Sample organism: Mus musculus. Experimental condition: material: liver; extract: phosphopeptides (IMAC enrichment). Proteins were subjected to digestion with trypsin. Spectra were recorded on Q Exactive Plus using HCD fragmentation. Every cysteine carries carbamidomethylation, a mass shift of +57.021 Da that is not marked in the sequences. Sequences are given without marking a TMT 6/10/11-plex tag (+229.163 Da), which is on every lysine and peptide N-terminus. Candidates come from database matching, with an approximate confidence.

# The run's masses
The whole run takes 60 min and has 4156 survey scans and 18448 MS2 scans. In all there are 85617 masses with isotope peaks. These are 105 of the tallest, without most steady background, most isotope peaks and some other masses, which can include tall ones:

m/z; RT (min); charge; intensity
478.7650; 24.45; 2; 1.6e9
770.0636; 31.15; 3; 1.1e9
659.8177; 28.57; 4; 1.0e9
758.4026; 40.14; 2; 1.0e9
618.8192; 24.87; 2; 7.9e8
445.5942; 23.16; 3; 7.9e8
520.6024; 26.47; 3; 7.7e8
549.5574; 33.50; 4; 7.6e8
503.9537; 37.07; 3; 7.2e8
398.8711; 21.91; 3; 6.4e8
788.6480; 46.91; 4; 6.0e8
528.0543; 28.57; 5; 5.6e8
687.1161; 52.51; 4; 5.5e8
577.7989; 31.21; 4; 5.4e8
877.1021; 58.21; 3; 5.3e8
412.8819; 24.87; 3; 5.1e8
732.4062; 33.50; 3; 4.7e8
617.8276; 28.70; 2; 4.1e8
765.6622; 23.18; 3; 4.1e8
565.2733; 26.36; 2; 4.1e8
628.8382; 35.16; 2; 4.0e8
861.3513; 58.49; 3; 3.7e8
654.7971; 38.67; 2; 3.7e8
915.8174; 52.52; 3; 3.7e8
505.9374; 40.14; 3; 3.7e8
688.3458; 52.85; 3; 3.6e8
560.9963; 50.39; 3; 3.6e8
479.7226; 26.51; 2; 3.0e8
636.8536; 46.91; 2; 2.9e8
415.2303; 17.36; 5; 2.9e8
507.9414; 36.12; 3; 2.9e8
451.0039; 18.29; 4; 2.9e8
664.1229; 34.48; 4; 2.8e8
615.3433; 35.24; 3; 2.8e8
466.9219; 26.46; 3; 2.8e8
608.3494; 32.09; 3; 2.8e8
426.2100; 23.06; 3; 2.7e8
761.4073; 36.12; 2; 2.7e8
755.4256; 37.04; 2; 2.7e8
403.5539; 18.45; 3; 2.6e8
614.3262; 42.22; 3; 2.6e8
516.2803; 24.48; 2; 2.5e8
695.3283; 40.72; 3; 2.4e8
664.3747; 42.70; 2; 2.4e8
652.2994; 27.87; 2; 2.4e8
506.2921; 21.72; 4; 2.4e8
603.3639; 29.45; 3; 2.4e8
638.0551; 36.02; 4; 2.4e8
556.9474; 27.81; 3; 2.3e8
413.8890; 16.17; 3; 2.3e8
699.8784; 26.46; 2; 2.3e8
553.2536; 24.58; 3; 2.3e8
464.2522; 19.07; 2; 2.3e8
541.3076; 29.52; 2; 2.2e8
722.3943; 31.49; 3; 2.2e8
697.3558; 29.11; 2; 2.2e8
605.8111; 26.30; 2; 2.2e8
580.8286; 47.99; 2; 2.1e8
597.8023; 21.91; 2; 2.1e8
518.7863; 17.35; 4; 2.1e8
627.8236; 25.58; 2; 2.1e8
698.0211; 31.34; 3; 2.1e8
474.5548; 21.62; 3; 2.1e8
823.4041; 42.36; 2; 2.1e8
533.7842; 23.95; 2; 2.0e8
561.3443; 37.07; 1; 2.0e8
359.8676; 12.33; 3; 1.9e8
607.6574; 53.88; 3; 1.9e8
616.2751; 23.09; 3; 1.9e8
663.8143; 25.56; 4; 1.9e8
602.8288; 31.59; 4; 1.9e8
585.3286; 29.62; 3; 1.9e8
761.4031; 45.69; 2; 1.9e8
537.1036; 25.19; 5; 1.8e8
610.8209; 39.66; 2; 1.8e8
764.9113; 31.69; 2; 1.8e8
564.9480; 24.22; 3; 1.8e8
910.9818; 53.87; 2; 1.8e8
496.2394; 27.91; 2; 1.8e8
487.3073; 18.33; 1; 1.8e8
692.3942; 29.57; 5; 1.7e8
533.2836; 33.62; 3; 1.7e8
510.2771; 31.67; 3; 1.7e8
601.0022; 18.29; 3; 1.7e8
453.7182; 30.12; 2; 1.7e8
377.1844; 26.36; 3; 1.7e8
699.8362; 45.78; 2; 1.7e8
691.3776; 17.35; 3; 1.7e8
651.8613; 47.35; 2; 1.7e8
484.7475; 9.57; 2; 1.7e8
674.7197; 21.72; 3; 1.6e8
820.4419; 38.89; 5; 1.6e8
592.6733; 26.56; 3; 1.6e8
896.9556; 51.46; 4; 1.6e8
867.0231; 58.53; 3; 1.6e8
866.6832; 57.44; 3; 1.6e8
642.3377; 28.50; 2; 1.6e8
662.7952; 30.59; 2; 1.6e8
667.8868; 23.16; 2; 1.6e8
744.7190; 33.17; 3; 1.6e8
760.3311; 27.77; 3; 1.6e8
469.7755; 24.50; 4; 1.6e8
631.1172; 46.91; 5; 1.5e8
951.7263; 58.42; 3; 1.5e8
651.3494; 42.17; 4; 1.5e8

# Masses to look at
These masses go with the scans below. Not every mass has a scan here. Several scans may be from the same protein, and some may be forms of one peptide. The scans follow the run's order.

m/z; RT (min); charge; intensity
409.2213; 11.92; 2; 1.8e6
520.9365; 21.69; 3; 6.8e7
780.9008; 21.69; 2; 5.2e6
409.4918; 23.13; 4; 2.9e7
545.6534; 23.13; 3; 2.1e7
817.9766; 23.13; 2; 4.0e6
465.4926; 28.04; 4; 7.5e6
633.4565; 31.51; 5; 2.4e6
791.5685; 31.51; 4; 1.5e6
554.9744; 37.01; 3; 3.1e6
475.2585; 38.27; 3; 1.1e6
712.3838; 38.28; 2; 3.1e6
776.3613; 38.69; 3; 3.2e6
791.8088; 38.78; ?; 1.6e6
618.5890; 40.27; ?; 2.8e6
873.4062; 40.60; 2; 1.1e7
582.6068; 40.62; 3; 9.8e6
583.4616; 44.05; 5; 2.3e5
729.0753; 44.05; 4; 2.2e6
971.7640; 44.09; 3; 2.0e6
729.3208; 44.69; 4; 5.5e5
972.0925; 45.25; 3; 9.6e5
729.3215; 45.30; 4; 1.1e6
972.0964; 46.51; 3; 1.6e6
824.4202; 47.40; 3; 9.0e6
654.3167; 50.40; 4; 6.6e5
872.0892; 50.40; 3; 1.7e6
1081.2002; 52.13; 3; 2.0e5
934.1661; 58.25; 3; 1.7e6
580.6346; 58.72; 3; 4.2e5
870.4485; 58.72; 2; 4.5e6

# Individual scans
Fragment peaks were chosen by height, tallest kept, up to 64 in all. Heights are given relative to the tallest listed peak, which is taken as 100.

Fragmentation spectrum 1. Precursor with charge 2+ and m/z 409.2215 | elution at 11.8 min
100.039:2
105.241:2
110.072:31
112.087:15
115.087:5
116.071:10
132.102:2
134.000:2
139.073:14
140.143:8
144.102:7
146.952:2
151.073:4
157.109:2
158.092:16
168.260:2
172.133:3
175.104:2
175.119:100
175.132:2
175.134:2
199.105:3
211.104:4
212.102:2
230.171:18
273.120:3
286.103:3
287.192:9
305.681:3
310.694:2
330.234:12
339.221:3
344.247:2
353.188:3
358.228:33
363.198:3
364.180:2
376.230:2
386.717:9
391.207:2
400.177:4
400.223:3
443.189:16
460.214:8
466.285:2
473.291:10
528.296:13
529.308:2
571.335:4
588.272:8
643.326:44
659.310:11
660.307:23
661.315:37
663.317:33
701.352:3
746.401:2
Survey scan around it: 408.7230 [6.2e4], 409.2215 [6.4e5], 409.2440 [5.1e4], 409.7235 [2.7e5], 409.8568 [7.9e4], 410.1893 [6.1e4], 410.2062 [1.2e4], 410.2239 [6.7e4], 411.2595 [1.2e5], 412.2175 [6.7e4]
Candidate: unknown

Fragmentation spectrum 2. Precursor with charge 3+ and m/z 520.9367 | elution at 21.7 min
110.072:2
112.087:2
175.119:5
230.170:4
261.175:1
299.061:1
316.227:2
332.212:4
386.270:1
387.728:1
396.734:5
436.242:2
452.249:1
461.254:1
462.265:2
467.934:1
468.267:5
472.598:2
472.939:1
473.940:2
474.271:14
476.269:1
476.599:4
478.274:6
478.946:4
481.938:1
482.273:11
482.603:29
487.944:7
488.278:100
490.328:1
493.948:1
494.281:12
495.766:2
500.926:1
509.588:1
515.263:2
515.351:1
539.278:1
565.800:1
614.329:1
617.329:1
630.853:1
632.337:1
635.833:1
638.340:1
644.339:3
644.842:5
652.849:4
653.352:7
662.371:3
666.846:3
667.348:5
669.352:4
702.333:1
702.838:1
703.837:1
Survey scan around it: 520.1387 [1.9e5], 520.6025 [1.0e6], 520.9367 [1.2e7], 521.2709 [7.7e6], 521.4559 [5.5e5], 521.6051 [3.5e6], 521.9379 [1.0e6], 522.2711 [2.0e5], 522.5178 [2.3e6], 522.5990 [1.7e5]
Candidate: RSS[Phospho]EEMKR - uncertain / RS[Phospho]SEEMKR - uncertain
Protein: Cytospin-A (Specc1l, Q2KN98)
Explained peaks (best match):
* 112.087 = immonium R-NH3
* 175.119 = y1
* 230.170 = intact tag
* 332.212 = y3 2+
* 386.270 = b1
* 387.728 = y4-H2O 2+
* 396.734 = y4 2+
* 452.249 = y5-H2O 2+
* 461.254 = y5 2+
* 488.278 = precursor-H3PO4 3+
* 495.766 = y6-H3PO4 2+
* 515.263 = precursor-NH3 3+
* 515.351 = y2-NH3
* 539.278 = y7-H3PO4 2+

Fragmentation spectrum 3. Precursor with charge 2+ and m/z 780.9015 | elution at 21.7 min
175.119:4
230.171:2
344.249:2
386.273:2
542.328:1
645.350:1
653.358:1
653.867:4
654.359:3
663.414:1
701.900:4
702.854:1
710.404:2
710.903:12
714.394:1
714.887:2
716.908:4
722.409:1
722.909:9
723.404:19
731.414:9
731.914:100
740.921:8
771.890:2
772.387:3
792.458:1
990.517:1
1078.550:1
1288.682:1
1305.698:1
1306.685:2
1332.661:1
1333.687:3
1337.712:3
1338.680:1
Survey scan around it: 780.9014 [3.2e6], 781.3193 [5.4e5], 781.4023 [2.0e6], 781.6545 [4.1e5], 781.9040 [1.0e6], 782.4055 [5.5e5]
Candidate: RSS[Phospho]EEMKR - favoured / RS[Phospho]SEEMKR - outside chance
Protein: Cytospin-A (Specc1l, Q2KN98)
Explained peaks (best match):
* 175.119 = y1
* 230.171 = intact tag
* 386.273 = b1
* 542.328 = b3-H3PO4
* 663.414 = y3
* 731.914 = precursor-H3PO4 2+
* 771.890 = precursor-H2O 2+
* 772.387 = precursor-NH3 2+
* 792.458 = y4
* 990.517 = y6-H3PO4

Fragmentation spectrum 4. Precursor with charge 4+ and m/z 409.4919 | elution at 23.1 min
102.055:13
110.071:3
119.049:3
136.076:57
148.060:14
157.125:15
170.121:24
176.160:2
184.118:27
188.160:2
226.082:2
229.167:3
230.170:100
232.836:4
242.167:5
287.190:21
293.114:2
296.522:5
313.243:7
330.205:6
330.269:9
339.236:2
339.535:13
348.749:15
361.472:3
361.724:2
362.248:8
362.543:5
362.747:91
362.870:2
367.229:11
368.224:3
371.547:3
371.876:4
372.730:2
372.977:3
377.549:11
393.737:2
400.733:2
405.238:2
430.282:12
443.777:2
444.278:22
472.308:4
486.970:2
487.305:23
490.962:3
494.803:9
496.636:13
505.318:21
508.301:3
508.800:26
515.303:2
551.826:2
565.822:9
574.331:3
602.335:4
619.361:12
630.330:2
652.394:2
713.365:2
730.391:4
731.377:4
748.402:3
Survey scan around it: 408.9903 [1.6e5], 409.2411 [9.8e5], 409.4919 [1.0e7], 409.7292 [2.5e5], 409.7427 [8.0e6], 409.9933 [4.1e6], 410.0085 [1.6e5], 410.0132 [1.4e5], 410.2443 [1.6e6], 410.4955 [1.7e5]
Candidate: HKYENKE - secure
Protein: Cytochrome b-c1 complex subunit 9 (Uqcr10, Q8R1I1)
Explained peaks:
* 102.055 = immonium E
* 110.071 = immonium H
* 136.076 = immonium Y
* 148.060 = y1
* 184.118 = b1 2+
* 230.170 = intact tag
* 242.167 = b2 3+
* 293.114 = internal YE
* 296.522 = b3 3+
* 339.236 = a1
* 339.535 = b4 3+
* 362.747 = b2 2+
* 367.229 = b1
* 377.549 = b5 3+
* 405.238 = precursor-NH3 4+
* 444.278 = b3 2+
* 472.308 = internal NK
* 487.305 = y2-H2O
* 496.636 = b6 3+
* 505.318 = y2
* 508.800 = b4 2+
* 565.822 = b5 2+
* 602.335 = y3-NH3
* 619.361 = y3
* 730.391 = y4-H2O
* 731.377 = y4-NH3
* 748.402 = y4

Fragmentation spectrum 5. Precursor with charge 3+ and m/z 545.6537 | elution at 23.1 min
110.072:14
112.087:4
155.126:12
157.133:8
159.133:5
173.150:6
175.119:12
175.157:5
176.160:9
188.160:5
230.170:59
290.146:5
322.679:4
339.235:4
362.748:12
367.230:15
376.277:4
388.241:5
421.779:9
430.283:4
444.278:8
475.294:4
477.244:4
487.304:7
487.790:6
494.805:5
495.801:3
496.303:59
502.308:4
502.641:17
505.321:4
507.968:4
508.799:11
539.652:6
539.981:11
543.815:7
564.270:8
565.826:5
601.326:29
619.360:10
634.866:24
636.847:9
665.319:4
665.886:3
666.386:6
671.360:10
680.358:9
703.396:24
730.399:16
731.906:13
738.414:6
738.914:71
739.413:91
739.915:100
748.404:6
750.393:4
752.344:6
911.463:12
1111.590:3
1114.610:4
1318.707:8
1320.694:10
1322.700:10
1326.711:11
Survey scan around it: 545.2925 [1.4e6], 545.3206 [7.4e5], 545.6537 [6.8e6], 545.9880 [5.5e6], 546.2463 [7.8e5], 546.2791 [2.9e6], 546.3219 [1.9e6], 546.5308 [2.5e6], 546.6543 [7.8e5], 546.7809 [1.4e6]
Same neutral mass as scan 4, at another charge and at about the same time. Shared peaks include that scan's b1, b2 2+, b3 2+, b4 2+, b5 2+, y2, y3 and y4.
Candidate: HKYENKE - secure
Protein: Cytochrome b-c1 complex subunit 9 (Uqcr10, Q8R1I1)
Explained peaks:
* 110.072 = immonium H
* 230.170 = intact tag
* 339.235 = a1
* 362.748 = b2 2+
* 367.230 = b1
* 444.278 = b3 2+
* 487.304 = y2-H2O
* 505.321 = y2
* 508.799 = b4 2+
* 539.652 = precursor-H2O 3+
* 539.981 = precursor-NH3 3+
* 565.826 = b5 2+
* 619.360 = y3
* 634.866 = y6 2+
* 730.399 = y4-H2O
* 748.404 = y4
* 911.463 = y5

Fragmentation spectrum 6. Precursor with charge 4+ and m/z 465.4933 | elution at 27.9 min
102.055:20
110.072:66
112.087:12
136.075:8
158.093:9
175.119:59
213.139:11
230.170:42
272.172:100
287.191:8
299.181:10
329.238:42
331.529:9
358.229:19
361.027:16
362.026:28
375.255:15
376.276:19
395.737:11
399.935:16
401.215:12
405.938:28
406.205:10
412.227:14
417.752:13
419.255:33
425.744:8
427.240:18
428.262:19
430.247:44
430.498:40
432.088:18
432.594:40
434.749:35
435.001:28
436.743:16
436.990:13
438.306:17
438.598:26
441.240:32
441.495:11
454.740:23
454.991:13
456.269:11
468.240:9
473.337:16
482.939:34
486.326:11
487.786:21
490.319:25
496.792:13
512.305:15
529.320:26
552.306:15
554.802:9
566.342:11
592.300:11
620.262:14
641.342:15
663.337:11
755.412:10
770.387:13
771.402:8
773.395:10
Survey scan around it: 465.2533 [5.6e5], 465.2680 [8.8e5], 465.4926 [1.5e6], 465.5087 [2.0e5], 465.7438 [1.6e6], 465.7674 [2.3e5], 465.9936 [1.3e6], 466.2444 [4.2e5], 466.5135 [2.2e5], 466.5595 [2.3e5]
Candidate: none found

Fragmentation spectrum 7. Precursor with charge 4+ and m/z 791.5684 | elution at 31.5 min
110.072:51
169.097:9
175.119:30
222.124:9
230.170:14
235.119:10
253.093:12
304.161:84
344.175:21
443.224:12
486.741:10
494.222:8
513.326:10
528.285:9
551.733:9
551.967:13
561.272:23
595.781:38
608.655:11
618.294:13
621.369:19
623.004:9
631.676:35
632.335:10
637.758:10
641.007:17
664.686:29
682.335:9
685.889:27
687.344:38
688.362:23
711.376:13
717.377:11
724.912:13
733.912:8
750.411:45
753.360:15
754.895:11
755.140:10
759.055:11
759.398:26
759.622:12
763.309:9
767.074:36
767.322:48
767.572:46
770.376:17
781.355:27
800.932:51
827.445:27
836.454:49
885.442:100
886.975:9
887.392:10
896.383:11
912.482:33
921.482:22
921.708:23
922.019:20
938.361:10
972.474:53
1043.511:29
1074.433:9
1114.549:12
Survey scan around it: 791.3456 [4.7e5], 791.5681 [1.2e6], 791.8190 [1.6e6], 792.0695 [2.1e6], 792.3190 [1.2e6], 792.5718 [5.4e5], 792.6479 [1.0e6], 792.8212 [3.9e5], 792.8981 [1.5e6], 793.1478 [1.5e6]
Candidate: SEDGYHS[Phospho]DGDYGEHDYRHDISDER - probable
Protein: RNA-binding protein 5 (Rbm5, Q91YE7)
Explained peaks:
* 110.072 = immonium H
* 175.119 = y1
* 230.170 = intact tag
* 304.161 = y2
* 494.222 = b7-H3PO4 2+
* 551.733 = b8-H3PO4 2+
* 561.272 = b3
* 595.781 = y9 2+
* 618.294 = b4
* 637.758 = b10-H3PO4 2+
* 753.360 = a5
* 767.074 = precursor-H3PO4 4+
* 767.322 = precursor-H3PO4 4+ isotope
* 767.572 = precursor-H3PO4 4+ 2nd isotope
* 781.355 = b5
* 896.383 = y14 2+
* 938.361 = b15-H3PO4 2+
* 1074.433 = y18-H3PO4 2+

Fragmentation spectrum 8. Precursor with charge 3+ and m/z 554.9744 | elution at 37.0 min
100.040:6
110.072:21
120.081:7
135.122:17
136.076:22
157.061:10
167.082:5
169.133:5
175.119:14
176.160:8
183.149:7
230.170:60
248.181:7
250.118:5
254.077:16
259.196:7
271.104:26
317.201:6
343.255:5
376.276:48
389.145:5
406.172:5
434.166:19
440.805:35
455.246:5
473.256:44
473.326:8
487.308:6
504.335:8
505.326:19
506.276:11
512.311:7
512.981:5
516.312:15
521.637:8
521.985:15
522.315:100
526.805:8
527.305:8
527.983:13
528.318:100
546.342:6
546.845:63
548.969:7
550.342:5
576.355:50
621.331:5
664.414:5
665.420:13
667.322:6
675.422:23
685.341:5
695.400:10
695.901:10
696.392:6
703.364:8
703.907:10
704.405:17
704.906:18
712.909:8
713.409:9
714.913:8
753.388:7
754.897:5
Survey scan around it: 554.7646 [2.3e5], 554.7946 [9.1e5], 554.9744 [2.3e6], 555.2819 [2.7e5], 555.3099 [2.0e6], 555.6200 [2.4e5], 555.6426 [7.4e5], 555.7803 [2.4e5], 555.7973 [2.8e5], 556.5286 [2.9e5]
Candidate: SSS[Phospho]PDKFK - favoured / SS[Phospho]SPDKFK - outside chance
Protein: Coiled-coil domain-containing protein 6 (Ccdc6, D3YZP9)
Explained peaks (best match):
* 120.081 = immonium F
* 230.170 = intact tag
* 317.201 = b1
* 376.276 = y1
* 440.805 = y3 2+
* 473.256 = b3-H3PO4
* 522.315 = precursor-H3PO4 3+
* 546.845 = y5 2+
* 548.969 = precursor-H2O 3+
* 621.331 = y6-H2O 2+
* 685.341 = b5-H3PO4

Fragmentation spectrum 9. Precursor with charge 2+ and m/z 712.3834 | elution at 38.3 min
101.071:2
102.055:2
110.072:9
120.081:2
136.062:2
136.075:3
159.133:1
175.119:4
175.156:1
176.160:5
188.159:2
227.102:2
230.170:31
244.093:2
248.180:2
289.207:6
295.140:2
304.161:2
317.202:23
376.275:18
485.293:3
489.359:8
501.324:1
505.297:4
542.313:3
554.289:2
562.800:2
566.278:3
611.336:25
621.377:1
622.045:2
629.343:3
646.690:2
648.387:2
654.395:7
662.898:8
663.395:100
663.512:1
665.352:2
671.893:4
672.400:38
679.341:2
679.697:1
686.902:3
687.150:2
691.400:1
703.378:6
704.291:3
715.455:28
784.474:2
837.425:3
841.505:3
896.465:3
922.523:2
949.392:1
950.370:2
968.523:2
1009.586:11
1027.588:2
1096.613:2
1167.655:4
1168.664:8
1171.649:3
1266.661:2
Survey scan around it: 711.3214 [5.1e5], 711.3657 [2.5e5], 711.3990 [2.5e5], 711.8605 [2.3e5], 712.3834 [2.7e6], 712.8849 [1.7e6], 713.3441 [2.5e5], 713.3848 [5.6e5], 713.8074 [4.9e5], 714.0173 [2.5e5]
Candidate: SPAGS[Phospho]PELK - secure
Protein: Chromosome alignment-maintaining phosphoprotein 1 (Champ1, Q8K327)
Explained peaks:
* 102.055 = immonium E
* 227.102 = internal PE
* 230.170 = intact tag
* 289.207 = a1
* 317.202 = b1
* 376.275 = y1
* 485.293 = b3
* 489.359 = y2
* 505.297 = y8-H3PO4 2+
* 542.313 = b4
* 554.289 = y8 2+
* 611.336 = b5-H3PO4
* 663.395 = precursor-H3PO4 2+
* 703.378 = precursor-H2O 2+
* 715.455 = y4
* 784.474 = y5-H3PO4
* 837.425 = b7-H3PO4
* 841.505 = y6-H3PO4
* 1009.586 = y8-H3PO4

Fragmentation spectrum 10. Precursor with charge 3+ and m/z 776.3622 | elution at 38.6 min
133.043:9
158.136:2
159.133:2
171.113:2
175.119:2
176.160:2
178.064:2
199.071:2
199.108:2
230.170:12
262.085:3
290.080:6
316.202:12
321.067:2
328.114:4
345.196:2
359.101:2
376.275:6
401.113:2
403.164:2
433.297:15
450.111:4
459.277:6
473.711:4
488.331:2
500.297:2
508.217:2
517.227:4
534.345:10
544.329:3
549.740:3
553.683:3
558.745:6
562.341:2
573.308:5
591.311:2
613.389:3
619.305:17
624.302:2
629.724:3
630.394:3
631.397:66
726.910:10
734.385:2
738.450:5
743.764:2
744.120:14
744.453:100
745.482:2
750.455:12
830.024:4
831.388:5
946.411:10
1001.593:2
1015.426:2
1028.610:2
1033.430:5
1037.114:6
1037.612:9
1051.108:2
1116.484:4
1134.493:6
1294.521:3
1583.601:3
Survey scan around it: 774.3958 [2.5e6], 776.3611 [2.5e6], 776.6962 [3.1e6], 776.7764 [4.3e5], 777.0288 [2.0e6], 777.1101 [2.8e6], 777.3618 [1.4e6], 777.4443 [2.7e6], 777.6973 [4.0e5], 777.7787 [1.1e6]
Candidate: TQCPDDSTCCELPTGK - secure
Protein: Progranulin (Grn, P28798)
Explained peaks:
* 133.043 = immonium C(cam)
* 230.170 = intact tag
* 316.202 = y4 2+
* 328.114 = internal PDD
* 376.275 = y1
* 403.164 = internal CEL
* 433.297 = y2
* 450.111 = internal CCE
* 459.277 = b2
* 534.345 = y3
* 591.311 = a3
* 613.389 = y4-H2O
* 619.305 = b3
* 631.397 = y4
* 831.388 = b5
* 946.411 = b6
* 1015.426 = b7-H2O
* 1116.484 = b8-H2O
* 1134.493 = b8
* 1294.521 = b9
* 1583.601 = b11

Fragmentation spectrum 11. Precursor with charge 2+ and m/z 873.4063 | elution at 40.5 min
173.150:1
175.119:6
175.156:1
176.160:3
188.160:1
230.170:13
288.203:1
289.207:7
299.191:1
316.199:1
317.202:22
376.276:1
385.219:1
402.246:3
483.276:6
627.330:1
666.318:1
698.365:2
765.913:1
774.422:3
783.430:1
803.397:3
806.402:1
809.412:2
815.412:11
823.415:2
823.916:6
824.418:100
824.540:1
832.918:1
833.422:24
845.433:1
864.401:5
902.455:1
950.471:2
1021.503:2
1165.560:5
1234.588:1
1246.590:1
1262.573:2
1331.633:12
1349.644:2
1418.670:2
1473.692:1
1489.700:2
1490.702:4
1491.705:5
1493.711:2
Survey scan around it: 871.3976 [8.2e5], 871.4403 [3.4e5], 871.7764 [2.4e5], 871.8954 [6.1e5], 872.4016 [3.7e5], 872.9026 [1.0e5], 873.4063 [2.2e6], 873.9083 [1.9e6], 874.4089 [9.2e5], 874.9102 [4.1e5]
Candidate: SPS[Phospho]GSAFGSQENLR - probable
Protein: Dedicator of cytokinesis protein 7 (Dock7, Q8R1A4)
Explained peaks:
* 175.119 = y1
* 230.170 = intact tag
* 288.203 = y2
* 289.207 = a1
* 317.202 = b1
* 385.219 = y3-NH3
* 402.246 = y3
* 483.276 = b3-H3PO4
* 627.330 = b5-H3PO4
* 666.318 = y13-H3PO4 2+
* 698.365 = b6-H3PO4
* 803.397 = y7
* 824.418 = precursor-H3PO4 2+
* 845.433 = b7-H3PO4
* 864.401 = precursor-H2O 2+
* 902.455 = b8-H3PO4
* 950.471 = y8
* 1021.503 = y9
* 1165.560 = y11
* 1234.588 = y12-H3PO4
* 1246.590 = b11-H3PO4
* 1331.633 = y13-H3PO4

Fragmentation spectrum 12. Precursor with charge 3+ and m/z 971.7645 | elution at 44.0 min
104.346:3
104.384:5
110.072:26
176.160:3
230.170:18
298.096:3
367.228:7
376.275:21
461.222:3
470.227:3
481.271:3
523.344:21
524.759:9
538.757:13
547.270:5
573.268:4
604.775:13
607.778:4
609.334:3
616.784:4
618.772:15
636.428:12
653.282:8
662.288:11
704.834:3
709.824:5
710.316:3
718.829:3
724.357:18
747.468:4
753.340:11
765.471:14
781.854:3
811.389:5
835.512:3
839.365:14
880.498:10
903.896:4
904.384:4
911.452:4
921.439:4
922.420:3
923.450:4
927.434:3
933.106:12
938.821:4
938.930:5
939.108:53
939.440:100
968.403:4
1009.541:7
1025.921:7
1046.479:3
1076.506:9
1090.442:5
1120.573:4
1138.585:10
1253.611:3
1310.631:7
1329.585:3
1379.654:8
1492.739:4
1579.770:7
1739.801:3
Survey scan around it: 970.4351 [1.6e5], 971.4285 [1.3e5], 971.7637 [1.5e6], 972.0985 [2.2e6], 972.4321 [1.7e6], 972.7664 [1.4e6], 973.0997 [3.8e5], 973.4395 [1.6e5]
Candidate: HNQDSQHCSLS[Phospho]GDEEDELFK - probable / HNQDSQHCS[Phospho]LSGDEEDELFK - outside chance
Protein: FK506-binding protein 15 (Fkbp15, Q6P9Q6)
Explained peaks (best match):
* 110.072 = immonium H
* 230.170 = intact tag
* 298.096 = internal HC
* 367.228 = b1
* 376.275 = y1
* 461.222 = b6-H2O 2+
* 470.227 = b6 2+
* 481.271 = b2
* 523.344 = y2
* 538.757 = b7 2+
* 609.334 = b3
* 618.772 = b8 2+
* 636.428 = y3
* 653.282 = b9-H2O 2+
* 662.288 = b9 2+
* 709.824 = b10-H2O 2+
* 710.316 = b10-NH3 2+
* 718.829 = b10 2+
* 724.357 = b4
* 753.340 = b11-H3PO4 2+
* 765.471 = y4
* 781.854 = b12-H3PO4 2+
* 811.389 = b5
* 880.498 = y5
* 911.452 = a6
* 921.439 = b6-H2O
* 922.420 = b6-NH3
* 938.930 = y14-H3PO4 2+
* 939.108 = precursor-H3PO4 3+
* 939.440 = b6
* 968.403 = b15-H3PO4 2+
* 1009.541 = y6
* 1025.921 = b16-H3PO4 2+
* 1046.479 = y16-H3PO4 2+
* 1076.506 = b7
* 1090.442 = b17-H3PO4 2+
* 1120.573 = y7-H2O
* 1138.585 = y7
* 1253.611 = y8
* 1310.631 = y9
* 1379.654 = y10-H3PO4
* 1492.739 = y11-H3PO4
* 1579.770 = y12-H3PO4
* 1739.801 = y13-H3PO4

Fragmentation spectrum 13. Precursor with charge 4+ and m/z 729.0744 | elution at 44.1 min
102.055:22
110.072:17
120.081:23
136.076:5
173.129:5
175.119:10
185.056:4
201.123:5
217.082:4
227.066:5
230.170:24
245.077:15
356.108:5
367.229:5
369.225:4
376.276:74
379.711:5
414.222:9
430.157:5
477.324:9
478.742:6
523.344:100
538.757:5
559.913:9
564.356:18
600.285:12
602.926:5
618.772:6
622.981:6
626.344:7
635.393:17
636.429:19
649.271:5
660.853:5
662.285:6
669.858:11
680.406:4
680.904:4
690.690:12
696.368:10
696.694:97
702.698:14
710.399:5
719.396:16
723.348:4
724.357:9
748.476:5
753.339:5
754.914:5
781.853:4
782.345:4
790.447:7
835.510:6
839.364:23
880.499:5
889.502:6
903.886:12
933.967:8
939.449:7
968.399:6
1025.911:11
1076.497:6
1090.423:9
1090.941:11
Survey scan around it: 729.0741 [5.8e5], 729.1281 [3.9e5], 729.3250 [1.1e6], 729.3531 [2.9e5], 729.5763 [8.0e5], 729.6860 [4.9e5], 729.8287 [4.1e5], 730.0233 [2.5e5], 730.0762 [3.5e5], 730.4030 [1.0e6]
The same neutral mass as scan 12, at another charge and at about the same time. The peaks in common include scan 12's b7, b7 2+, b8 2+, b9 2+, y1, y2, y3 and y5.
Candidate: HNQDSQHCSLS[Phospho]GDEEDELFK - favoured / HNQDSQHCS[Phospho]LSGDEEDELFK - outside chance
Protein: FK506-binding protein 15 (Fkbp15, Q6P9Q6)
Explained peaks (best match):
* 102.055 = immonium E
* 110.072 = immonium H
* 120.081 = immonium F
* 173.129 = internal SL-CO
* 201.123 = internal SL
* 217.082 = internal DE-CO
* 227.066 = internal DE-H2O
* 230.170 = intact tag
* 245.077 = internal DE
* 367.229 = b1
* 376.276 = y1
* 523.344 = y2
* 538.757 = b7 2+
* 618.772 = b8 2+
* 636.429 = y3
* 662.285 = b9 2+
* 724.357 = b4
* 753.339 = b11-H3PO4 2+
* 781.853 = b12-H3PO4 2+
* 880.499 = y5
* 903.886 = b14-H3PO4 2+
* 939.449 = b6
* 968.399 = b15-H3PO4 2+
* 1025.911 = b16-H3PO4 2+
* 1076.497 = b7

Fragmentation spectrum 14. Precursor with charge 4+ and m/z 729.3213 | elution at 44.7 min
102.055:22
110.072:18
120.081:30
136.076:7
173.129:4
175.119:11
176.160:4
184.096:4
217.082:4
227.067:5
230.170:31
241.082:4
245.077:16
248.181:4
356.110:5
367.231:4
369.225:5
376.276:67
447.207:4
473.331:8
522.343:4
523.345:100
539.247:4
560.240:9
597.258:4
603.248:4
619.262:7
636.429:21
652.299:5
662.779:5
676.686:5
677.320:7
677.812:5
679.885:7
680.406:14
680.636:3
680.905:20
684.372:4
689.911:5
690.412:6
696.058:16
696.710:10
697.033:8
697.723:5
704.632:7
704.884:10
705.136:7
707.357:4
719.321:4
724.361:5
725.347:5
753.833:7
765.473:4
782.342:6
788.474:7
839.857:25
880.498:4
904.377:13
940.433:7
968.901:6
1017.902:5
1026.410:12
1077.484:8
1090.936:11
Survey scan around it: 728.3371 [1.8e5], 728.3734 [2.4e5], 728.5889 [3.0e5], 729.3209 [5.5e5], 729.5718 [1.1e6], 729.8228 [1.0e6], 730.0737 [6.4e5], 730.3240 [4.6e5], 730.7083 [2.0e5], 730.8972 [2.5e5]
Against scan 12, this peptide measures about 0.98 Da heavier. The peaks in common include scan 12's b1, y1, y2, y3, y4 and y5. Moved by the same mass: that scan's b4 to 725.347.
Candidate: HN[Deamidated]QDS[Phospho]QHCSLSGDEEDELFK - uncertain / HNQDS[Phospho]Q[Deamidated]HCSLSGDEEDELFK - outside chance / HNQ[Deamidated]DS[Phospho]QHCSLSGDEEDELFK - outside chance
Protein: FK506-binding protein 15 (Fkbp15, Q6P9Q6)
Explained peaks (best match):
* 102.055 = immonium E
* 110.072 = immonium H
* 120.081 = immonium F
* 217.082 = internal DE-CO
* 227.067 = internal DE-H2O
* 230.170 = intact tag
* 245.077 = internal DE
* 367.231 = b1
* 376.276 = y1
* 523.345 = y2
* 636.429 = y3
* 725.347 = b4
* 753.833 = b11-H3PO4 2+
* 765.473 = y4
* 782.342 = b12-H3PO4 2+
* 839.857 = b13-H3PO4 2+
* 880.498 = y5
* 904.377 = b14-H3PO4 2+
* 968.901 = b15-H3PO4 2+
* 1017.902 = b15 2+
* 1026.410 = b16-H3PO4 2+
* 1090.936 = b17-H3PO4 2+

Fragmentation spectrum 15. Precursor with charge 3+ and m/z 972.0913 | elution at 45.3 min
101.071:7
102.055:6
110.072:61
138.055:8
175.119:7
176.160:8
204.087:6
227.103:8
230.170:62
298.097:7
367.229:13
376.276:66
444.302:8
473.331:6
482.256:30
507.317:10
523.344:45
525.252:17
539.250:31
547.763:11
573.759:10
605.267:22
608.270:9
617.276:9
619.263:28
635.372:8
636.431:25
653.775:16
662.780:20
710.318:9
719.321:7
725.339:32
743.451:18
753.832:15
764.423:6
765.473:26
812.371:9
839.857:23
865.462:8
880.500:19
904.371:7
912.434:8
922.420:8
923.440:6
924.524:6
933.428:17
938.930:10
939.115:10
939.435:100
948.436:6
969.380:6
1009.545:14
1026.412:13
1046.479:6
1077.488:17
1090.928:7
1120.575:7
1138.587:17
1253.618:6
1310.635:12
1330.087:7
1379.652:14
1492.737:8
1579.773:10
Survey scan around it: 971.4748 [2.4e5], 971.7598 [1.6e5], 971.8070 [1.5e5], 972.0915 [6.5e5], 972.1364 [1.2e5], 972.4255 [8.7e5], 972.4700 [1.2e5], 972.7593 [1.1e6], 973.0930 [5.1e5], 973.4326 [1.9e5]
Compared with scan 12, the neutral mass is about 0.98 Da heavier. The peaks in common include that scan's y2, y3, y4, y5, y6, y7, y8 and y9. Shifted by that mass, divided by the ion's charge: scan 12's b2 to 482.256, b4 to 725.339, b5 to 812.371, b7 to 1077.488, b7 2+ to 539.250.
Candidate: HN[Deamidated]QDSQHCS[Phospho]LSGDEEDELFK - probable
Protein: FK506-binding protein 15 (Fkbp15, Q6P9Q6)
Explained peaks:
* 101.071 = immonium Q
* 102.055 = immonium E
* 110.072 = immonium H
* 230.170 = intact tag
* 298.097 = internal HC
* 367.229 = b1
* 376.276 = y1
* 482.256 = b2
* 523.344 = y2
* 539.250 = b7 2+
* 619.263 = b8 2+
* 636.431 = y3
* 653.775 = b9-H3PO4 2+
* 710.318 = b10-H3PO4 2+
* 725.339 = b4
* 753.832 = b11-H3PO4 2+
* 765.473 = y4
* 812.371 = b5
* 839.857 = b13-H3PO4 2+
* 880.500 = y5
* 904.371 = b14-H3PO4 2+
* 922.420 = b6-H2O
* 938.930 = y14-H3PO4 2+
* 939.435 = precursor-H3PO4 3+
* 1009.545 = y6
* 1026.412 = b16-H3PO4 2+
* 1046.479 = y16-H3PO4 2+
* 1077.488 = b7
* 1090.928 = b17-H3PO4 2+
* 1120.575 = y7-H2O
* 1138.587 = y7
* 1253.618 = y8
* 1310.635 = y9
* 1379.652 = y10-H2O
* 1492.737 = y11-H2O
* 1579.773 = y12-H3PO4

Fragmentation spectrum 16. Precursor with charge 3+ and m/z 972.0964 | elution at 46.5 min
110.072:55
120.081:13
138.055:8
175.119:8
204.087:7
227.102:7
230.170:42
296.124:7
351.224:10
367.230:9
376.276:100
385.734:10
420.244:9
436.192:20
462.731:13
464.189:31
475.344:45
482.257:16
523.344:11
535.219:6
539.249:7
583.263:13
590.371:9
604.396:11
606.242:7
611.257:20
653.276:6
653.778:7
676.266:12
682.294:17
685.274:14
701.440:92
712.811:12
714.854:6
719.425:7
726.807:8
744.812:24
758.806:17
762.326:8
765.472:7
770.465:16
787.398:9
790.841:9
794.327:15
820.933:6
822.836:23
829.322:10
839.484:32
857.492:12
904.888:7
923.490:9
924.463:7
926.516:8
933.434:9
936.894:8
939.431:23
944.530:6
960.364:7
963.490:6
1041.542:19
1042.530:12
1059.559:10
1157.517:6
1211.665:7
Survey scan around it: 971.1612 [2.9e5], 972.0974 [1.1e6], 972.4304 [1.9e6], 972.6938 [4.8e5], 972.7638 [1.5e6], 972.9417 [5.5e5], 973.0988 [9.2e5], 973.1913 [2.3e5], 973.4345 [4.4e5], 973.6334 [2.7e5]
The same precursor as scan 15. Recurring here: scan 15's b1, b2, b7 2+, y1, y2 and y4.
Candidate: HN[Deamidated]QDSQHCS[Phospho]LSGDEEDELFK - favoured
Protein: FK506-binding protein 15 (Fkbp15, Q6P9Q6), if the peptide is right
Explained peaks:
* 110.072 = immonium H
* 120.081 = immonium F
* 230.170 = intact tag
* 367.230 = b1
* 376.276 = y1
* 482.257 = b2
* 523.344 = y2
* 539.249 = b7 2+
* 653.778 = b9-H3PO4 2+
* 765.472 = y4
* 939.431 = precursor-H3PO4 3+

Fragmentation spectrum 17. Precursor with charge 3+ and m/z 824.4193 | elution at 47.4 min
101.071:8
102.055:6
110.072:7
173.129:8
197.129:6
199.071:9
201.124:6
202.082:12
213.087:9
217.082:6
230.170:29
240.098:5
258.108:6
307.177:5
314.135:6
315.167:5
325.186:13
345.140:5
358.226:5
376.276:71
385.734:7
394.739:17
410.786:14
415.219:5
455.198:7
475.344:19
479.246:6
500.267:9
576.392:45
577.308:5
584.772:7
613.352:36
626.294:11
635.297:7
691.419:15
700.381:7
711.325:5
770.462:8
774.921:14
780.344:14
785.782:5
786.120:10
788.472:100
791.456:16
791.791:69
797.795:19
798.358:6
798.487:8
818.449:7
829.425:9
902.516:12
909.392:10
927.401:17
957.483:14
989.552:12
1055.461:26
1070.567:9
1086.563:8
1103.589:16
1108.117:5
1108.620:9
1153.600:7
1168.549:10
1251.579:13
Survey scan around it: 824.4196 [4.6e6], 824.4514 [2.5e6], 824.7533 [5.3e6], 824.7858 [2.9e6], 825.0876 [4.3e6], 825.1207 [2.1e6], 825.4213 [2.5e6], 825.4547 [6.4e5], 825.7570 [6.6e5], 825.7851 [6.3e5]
Candidate: SNS[Phospho]LSEQLTVNSNPDTVK - favoured / S[Phospho]NSLSEQLTVNSNPDTVK - outside chance
Protein: FK506-binding protein 15 (Fkbp15, Q6P9Q6)
Explained peaks (best match):
* 101.071 = immonium Q
* 102.055 = immonium E
* 173.129 = internal LS-CO
* 199.071 = internal SE-H2O
* 201.124 = internal LS
* 202.082 = internal NS
* 213.087 = internal PD
* 217.082 = internal SE
* 230.170 = intact tag
* 240.098 = internal EQ-H2O
* 258.108 = internal EQ
* 314.135 = internal PDT
* 315.167 = internal TVN
* 345.140 = internal SEQ
* 376.276 = y1
* 385.734 = y5-H2O 2+
* 394.739 = y5 2+
* 475.344 = y2
* 500.267 = b3-H3PO4
* 576.392 = y3
* 613.352 = b4-H3PO4
* 691.419 = y4
* 700.381 = b5-H3PO4
* 711.325 = b4
* 770.462 = y5-H2O
* 780.344 = b5-H2O
* 788.472 = y5
* 798.358 = b5
* 829.425 = b6-H3PO4
* 902.516 = y6
* 909.392 = b6-H2O
* 927.401 = b6
* 957.483 = b7-H3PO4
* 989.552 = y7
* 1055.461 = b7
* 1070.567 = b8-H3PO4
* 1086.563 = y8-NH3
* 1103.589 = y8
* 1168.549 = b8
* 1251.579 = b9-H2O

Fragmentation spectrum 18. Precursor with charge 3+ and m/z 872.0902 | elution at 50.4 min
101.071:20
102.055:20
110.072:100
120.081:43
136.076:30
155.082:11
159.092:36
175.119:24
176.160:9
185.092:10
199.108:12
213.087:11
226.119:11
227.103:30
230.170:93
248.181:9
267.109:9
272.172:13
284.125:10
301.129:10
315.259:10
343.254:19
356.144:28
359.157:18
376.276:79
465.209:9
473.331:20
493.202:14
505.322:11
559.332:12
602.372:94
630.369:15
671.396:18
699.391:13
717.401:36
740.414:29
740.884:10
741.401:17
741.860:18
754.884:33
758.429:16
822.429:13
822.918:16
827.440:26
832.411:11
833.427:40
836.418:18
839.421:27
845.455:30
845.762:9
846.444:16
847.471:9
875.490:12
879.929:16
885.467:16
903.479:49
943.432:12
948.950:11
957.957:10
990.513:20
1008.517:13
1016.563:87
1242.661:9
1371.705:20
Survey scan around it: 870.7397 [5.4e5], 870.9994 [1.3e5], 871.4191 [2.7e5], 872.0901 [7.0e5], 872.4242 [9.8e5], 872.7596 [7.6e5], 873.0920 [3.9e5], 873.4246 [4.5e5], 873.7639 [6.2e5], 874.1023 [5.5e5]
Candidate: ISEASWLPEEHYSSS[Phospho]PEK - probable
Protein: DmX-like protein 1 (Dmxl1, Q6PNC0)
Explained peaks:
* 102.055 = immonium E
* 110.072 = immonium H
* 136.076 = immonium Y
* 159.092 = immonium W
* 199.108 = internal PE-CO
* 227.103 = internal PE
* 230.170 = intact tag
* 267.109 = internal EH
* 301.129 = internal HY
* 315.259 = a1
* 343.254 = b1
* 356.144 = internal PEE
* 376.276 = y1
* 493.202 = internal PEEH
* 505.322 = y2
* 559.332 = b3
* 602.372 = y3
* 630.369 = b4
* 671.396 = y4-H3PO4
* 699.391 = b5-H2O
* 717.401 = b5
* 754.884 = b11 2+
* 758.429 = y5-H3PO4
* 836.418 = b12 2+
* 839.421 = precursor-H3PO4 3+
* 845.455 = y6-H3PO4
* 875.490 = a6
* 879.929 = b13 2+
* 885.467 = b6-H2O
* 903.479 = b6
* 943.432 = y6
* 957.957 = b15-H3PO4 2+
* 1008.517 = y7-H3PO4
* 1016.563 = b7
* 1242.661 = b9
* 1371.705 = b10

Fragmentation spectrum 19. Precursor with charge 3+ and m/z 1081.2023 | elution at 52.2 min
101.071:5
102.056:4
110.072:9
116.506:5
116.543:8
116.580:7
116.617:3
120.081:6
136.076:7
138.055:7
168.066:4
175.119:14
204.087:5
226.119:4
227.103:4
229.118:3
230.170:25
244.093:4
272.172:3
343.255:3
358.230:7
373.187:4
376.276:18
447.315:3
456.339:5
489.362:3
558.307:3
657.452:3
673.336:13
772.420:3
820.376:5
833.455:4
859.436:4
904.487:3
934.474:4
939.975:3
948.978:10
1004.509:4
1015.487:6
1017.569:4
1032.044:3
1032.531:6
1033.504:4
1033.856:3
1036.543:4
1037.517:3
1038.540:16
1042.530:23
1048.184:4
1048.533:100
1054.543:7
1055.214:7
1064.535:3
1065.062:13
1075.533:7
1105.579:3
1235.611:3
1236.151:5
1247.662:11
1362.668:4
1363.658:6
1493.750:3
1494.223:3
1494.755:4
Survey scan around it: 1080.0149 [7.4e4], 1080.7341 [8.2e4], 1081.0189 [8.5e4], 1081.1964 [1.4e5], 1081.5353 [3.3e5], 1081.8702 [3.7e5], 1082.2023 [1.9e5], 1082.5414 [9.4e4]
Candidate: QAEDVSSS[Phospho]GPRETLLDTELASAAAGTSLR - uncertain / QAEDVSS[Phospho]SGPRETLLDTELASAAAGTSLR - outside chance / QAEDVSSSGPRET[Phospho]LLDTELASAAAGTSLR - outside chance
Protein: FK506-binding protein 15 (Fkbp15, Q6P9Q6)
Explained peaks (best match):
* 101.071 = immonium Q
* 102.056 = immonium E
* 175.119 = y1
* 229.118 = internal LD
* 230.170 = intact tag
* 358.230 = b1
* 558.307 = b3
* 673.336 = b4
* 833.455 = y9
* 859.436 = b6
* 904.487 = y10
* 948.978 = b16-H3PO4 2+
* 1015.487 = b8-H3PO4
* 1017.569 = y11
* 1036.543 = y20 2+
* 1048.533 = precursor-H3PO4 3+
* 1065.062 = y21 2+
* 1075.533 = precursor-NH3 3+
* 1235.611 = y24 2+
* 1236.151 = y25-H3PO4 2+
* 1247.662 = y13
* 1362.668 = y14

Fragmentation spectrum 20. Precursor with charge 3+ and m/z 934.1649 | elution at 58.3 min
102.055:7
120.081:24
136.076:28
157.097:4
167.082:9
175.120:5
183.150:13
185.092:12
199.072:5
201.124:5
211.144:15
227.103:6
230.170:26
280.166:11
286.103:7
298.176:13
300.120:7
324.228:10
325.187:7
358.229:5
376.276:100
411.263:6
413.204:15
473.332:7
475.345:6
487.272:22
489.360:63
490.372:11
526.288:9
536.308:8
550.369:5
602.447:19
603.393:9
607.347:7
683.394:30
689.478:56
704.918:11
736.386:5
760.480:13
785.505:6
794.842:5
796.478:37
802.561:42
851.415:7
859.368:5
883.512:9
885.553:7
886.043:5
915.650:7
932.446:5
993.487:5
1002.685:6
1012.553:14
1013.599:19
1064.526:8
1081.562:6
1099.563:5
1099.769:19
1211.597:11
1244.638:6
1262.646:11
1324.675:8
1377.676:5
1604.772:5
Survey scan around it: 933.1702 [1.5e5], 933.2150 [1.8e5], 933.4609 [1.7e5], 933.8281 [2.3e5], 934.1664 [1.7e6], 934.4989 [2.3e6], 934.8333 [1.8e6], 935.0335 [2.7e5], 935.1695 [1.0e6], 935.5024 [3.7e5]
Candidate: QEPVISESYNGST[Phospho]PSILSLIK - uncertain / QEPVISESYNGS[Phospho]TPSILSLIK - outside chance / QEPVISES[Phospho]YNGSTPSILSLIK - outside chance
Protein: DmX-like protein 1 (Dmxl1, Q6PNC0)
Explained peaks (best match):
* 102.055 = immonium E
* 136.076 = immonium Y
* 157.097 = internal PS-CO
* 167.082 = internal PS-H2O
* 185.092 = internal PS
* 201.124 = internal IS
* 227.103 = internal EP
* 230.170 = intact tag
* 280.166 = internal PSI-H2O
* 298.176 = internal PSI
* 358.229 = b1
* 376.276 = y1
* 411.263 = internal PSIL
* 487.272 = b2
* 489.360 = y2
* 526.288 = internal PVISE
* 550.369 = y8 2+
* 602.447 = y3
* 683.394 = b4
* 689.478 = y4
* 796.478 = b5
* 802.561 = y5
* 883.512 = b6
* 915.650 = y6
* 1002.685 = y7
* 1012.553 = b7
* 1244.638 = b9-H2O
* 1262.646 = b9

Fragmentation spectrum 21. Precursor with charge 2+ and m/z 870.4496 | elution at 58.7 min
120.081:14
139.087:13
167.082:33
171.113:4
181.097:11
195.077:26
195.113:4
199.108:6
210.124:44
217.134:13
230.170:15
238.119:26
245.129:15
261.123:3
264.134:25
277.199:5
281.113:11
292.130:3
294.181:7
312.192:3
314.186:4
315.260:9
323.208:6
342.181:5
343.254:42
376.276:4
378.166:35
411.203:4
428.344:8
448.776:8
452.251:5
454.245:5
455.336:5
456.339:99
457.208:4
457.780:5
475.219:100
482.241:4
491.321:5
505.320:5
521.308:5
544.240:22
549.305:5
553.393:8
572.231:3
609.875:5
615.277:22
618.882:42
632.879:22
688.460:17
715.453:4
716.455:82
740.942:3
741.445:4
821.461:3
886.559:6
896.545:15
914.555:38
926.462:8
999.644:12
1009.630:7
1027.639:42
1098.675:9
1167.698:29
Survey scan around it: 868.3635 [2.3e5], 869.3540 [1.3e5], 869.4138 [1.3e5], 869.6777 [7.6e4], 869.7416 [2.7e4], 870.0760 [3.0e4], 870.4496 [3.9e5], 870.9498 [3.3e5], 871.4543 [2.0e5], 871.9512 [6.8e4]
Candidate: LLPYPTLAS[Phospho]PPFD - secure
Protein: TCF3 fusion partner homolog (Tfpt, Q3U1J1)
Explained peaks:
* 120.081 = immonium F
* 171.113 = internal PT-CO
* 181.097 = internal PT-H2O
* 195.113 = internal PP
* 199.108 = internal PT
* 217.134 = internal PF-CO
* 230.170 = intact tag
* 245.129 = internal PF
* 261.123 = internal PY
* 281.113 = y2
* 294.181 = internal PTL-H2O
* 312.192 = internal PTL
* 315.260 = a1
* 342.181 = internal PPF
* 343.254 = b1
* 378.166 = y3
* 428.344 = a2
* 456.339 = b2
* 457.208 = y4-H2O
* 475.219 = y4
* 544.240 = y5-H3PO4
* 553.393 = b3
* 615.277 = y6-H3PO4
* 688.460 = a4
* 716.455 = b4
* 821.461 = precursor-H3PO4 2+
* 886.559 = a6
* 896.545 = b6-H2O
* 914.555 = b6
* 926.462 = y9-H3PO4
* 999.644 = a7
* 1009.630 = b7-H2O
* 1027.639 = b7
* 1098.675 = b8
* 1167.698 = b9-H3PO4

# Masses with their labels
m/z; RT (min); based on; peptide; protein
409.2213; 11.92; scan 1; unknown; -
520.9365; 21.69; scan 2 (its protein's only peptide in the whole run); RSS[Phospho]EEMKR (site uncertain); Specc1l (rests on one peptide)
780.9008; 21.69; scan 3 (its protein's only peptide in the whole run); RSS[Phospho]EEMKR (site uncertain); Specc1l (rests on one peptide)
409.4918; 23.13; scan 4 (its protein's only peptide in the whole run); HKYENKE; Uqcr10 (rests on one peptide)
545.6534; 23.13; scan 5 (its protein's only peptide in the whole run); HKYENKE; Uqcr10 (rests on one peptide)
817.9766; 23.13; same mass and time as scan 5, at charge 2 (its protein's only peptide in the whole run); HKYENKE; Uqcr10 (rests on one peptide)
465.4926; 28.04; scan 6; unknown; -
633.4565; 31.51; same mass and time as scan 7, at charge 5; SEDGYHS[Phospho]DGDYGEHDYRHDISDER; Rbm5
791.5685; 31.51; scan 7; SEDGYHS[Phospho]DGDYGEHDYRHDISDER; Rbm5
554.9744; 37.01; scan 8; SSS[Phospho]PDKFK (site uncertain); Ccdc6
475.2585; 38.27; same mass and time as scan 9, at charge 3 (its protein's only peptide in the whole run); SPAGS[Phospho]PELK; Champ1 (rests on one peptide)
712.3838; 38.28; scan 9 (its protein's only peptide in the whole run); SPAGS[Phospho]PELK; Champ1 (rests on one peptide)
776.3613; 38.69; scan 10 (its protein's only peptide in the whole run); TQCPDDSTCCELPTGK; Grn (rests on one peptide)
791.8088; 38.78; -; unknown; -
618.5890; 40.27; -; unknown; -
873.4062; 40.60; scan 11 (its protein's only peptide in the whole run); SPS[Phospho]GSAFGSQENLR; Dock7 (rests on one peptide)
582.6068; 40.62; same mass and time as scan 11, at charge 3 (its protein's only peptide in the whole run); SPS[Phospho]GSAFGSQENLR; Dock7 (rests on one peptide)
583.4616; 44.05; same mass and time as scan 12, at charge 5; HNQDSQHCSLS[Phospho]GDEEDELFK (site uncertain); Fkbp15
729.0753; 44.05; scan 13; HNQDSQHCSLS[Phospho]GDEEDELFK (site uncertain); Fkbp15
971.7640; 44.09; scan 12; HNQDSQHCSLS[Phospho]GDEEDELFK (site uncertain); Fkbp15
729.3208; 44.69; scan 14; HN[Deamidated]QDS[Phospho]QHCSLSGDEEDELFK (uncertain); Fkbp15
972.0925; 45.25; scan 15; HN[Deamidated]QDSQHCS[Phospho]LSGDEEDELFK; Fkbp15
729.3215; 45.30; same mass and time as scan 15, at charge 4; HN[Deamidated]QDSQHCS[Phospho]LSGDEEDELFK; Fkbp15
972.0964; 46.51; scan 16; HN[Deamidated]QDSQHCS[Phospho]LSGDEEDELFK (uncertain); Fkbp15, if the peptide is right
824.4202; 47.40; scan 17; SNS[Phospho]LSEQLTVNSNPDTVK (site uncertain); Fkbp15
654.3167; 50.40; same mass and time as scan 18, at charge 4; ISEASWLPEEHYSSS[Phospho]PEK; Dmxl1
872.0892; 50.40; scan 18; ISEASWLPEEHYSSS[Phospho]PEK; Dmxl1
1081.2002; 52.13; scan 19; QAEDVSSS[Phospho]GPRETLLDTELASAAAGTSLR (site uncertain); Fkbp15
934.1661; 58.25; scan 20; QEPVISESYNGST[Phospho]PSILSLIK (site uncertain); Dmxl1
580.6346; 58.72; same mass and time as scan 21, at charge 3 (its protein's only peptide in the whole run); LLPYPTLAS[Phospho]PPFD; Tfpt (rests on one peptide)
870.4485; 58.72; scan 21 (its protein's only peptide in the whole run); LLPYPTLAS[Phospho]PPFD; Tfpt (rests on one peptide)

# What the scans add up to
- Scans 12, 13, 14, 15, 17 and 19: 3 peptides of FK506-binding protein 15 (Fkbp15, Q6P9Q6). These scans cover residues 342-359 and 1120-1168 of its 1216 residues. Scan 16 may belong here too.
- Scans 18 and 20: 2 peptides of DmX-like protein 1 (Dmxl1, Q6PNC0). These scans cover residues 902-919 and 1244-1264 of its 3013 residues.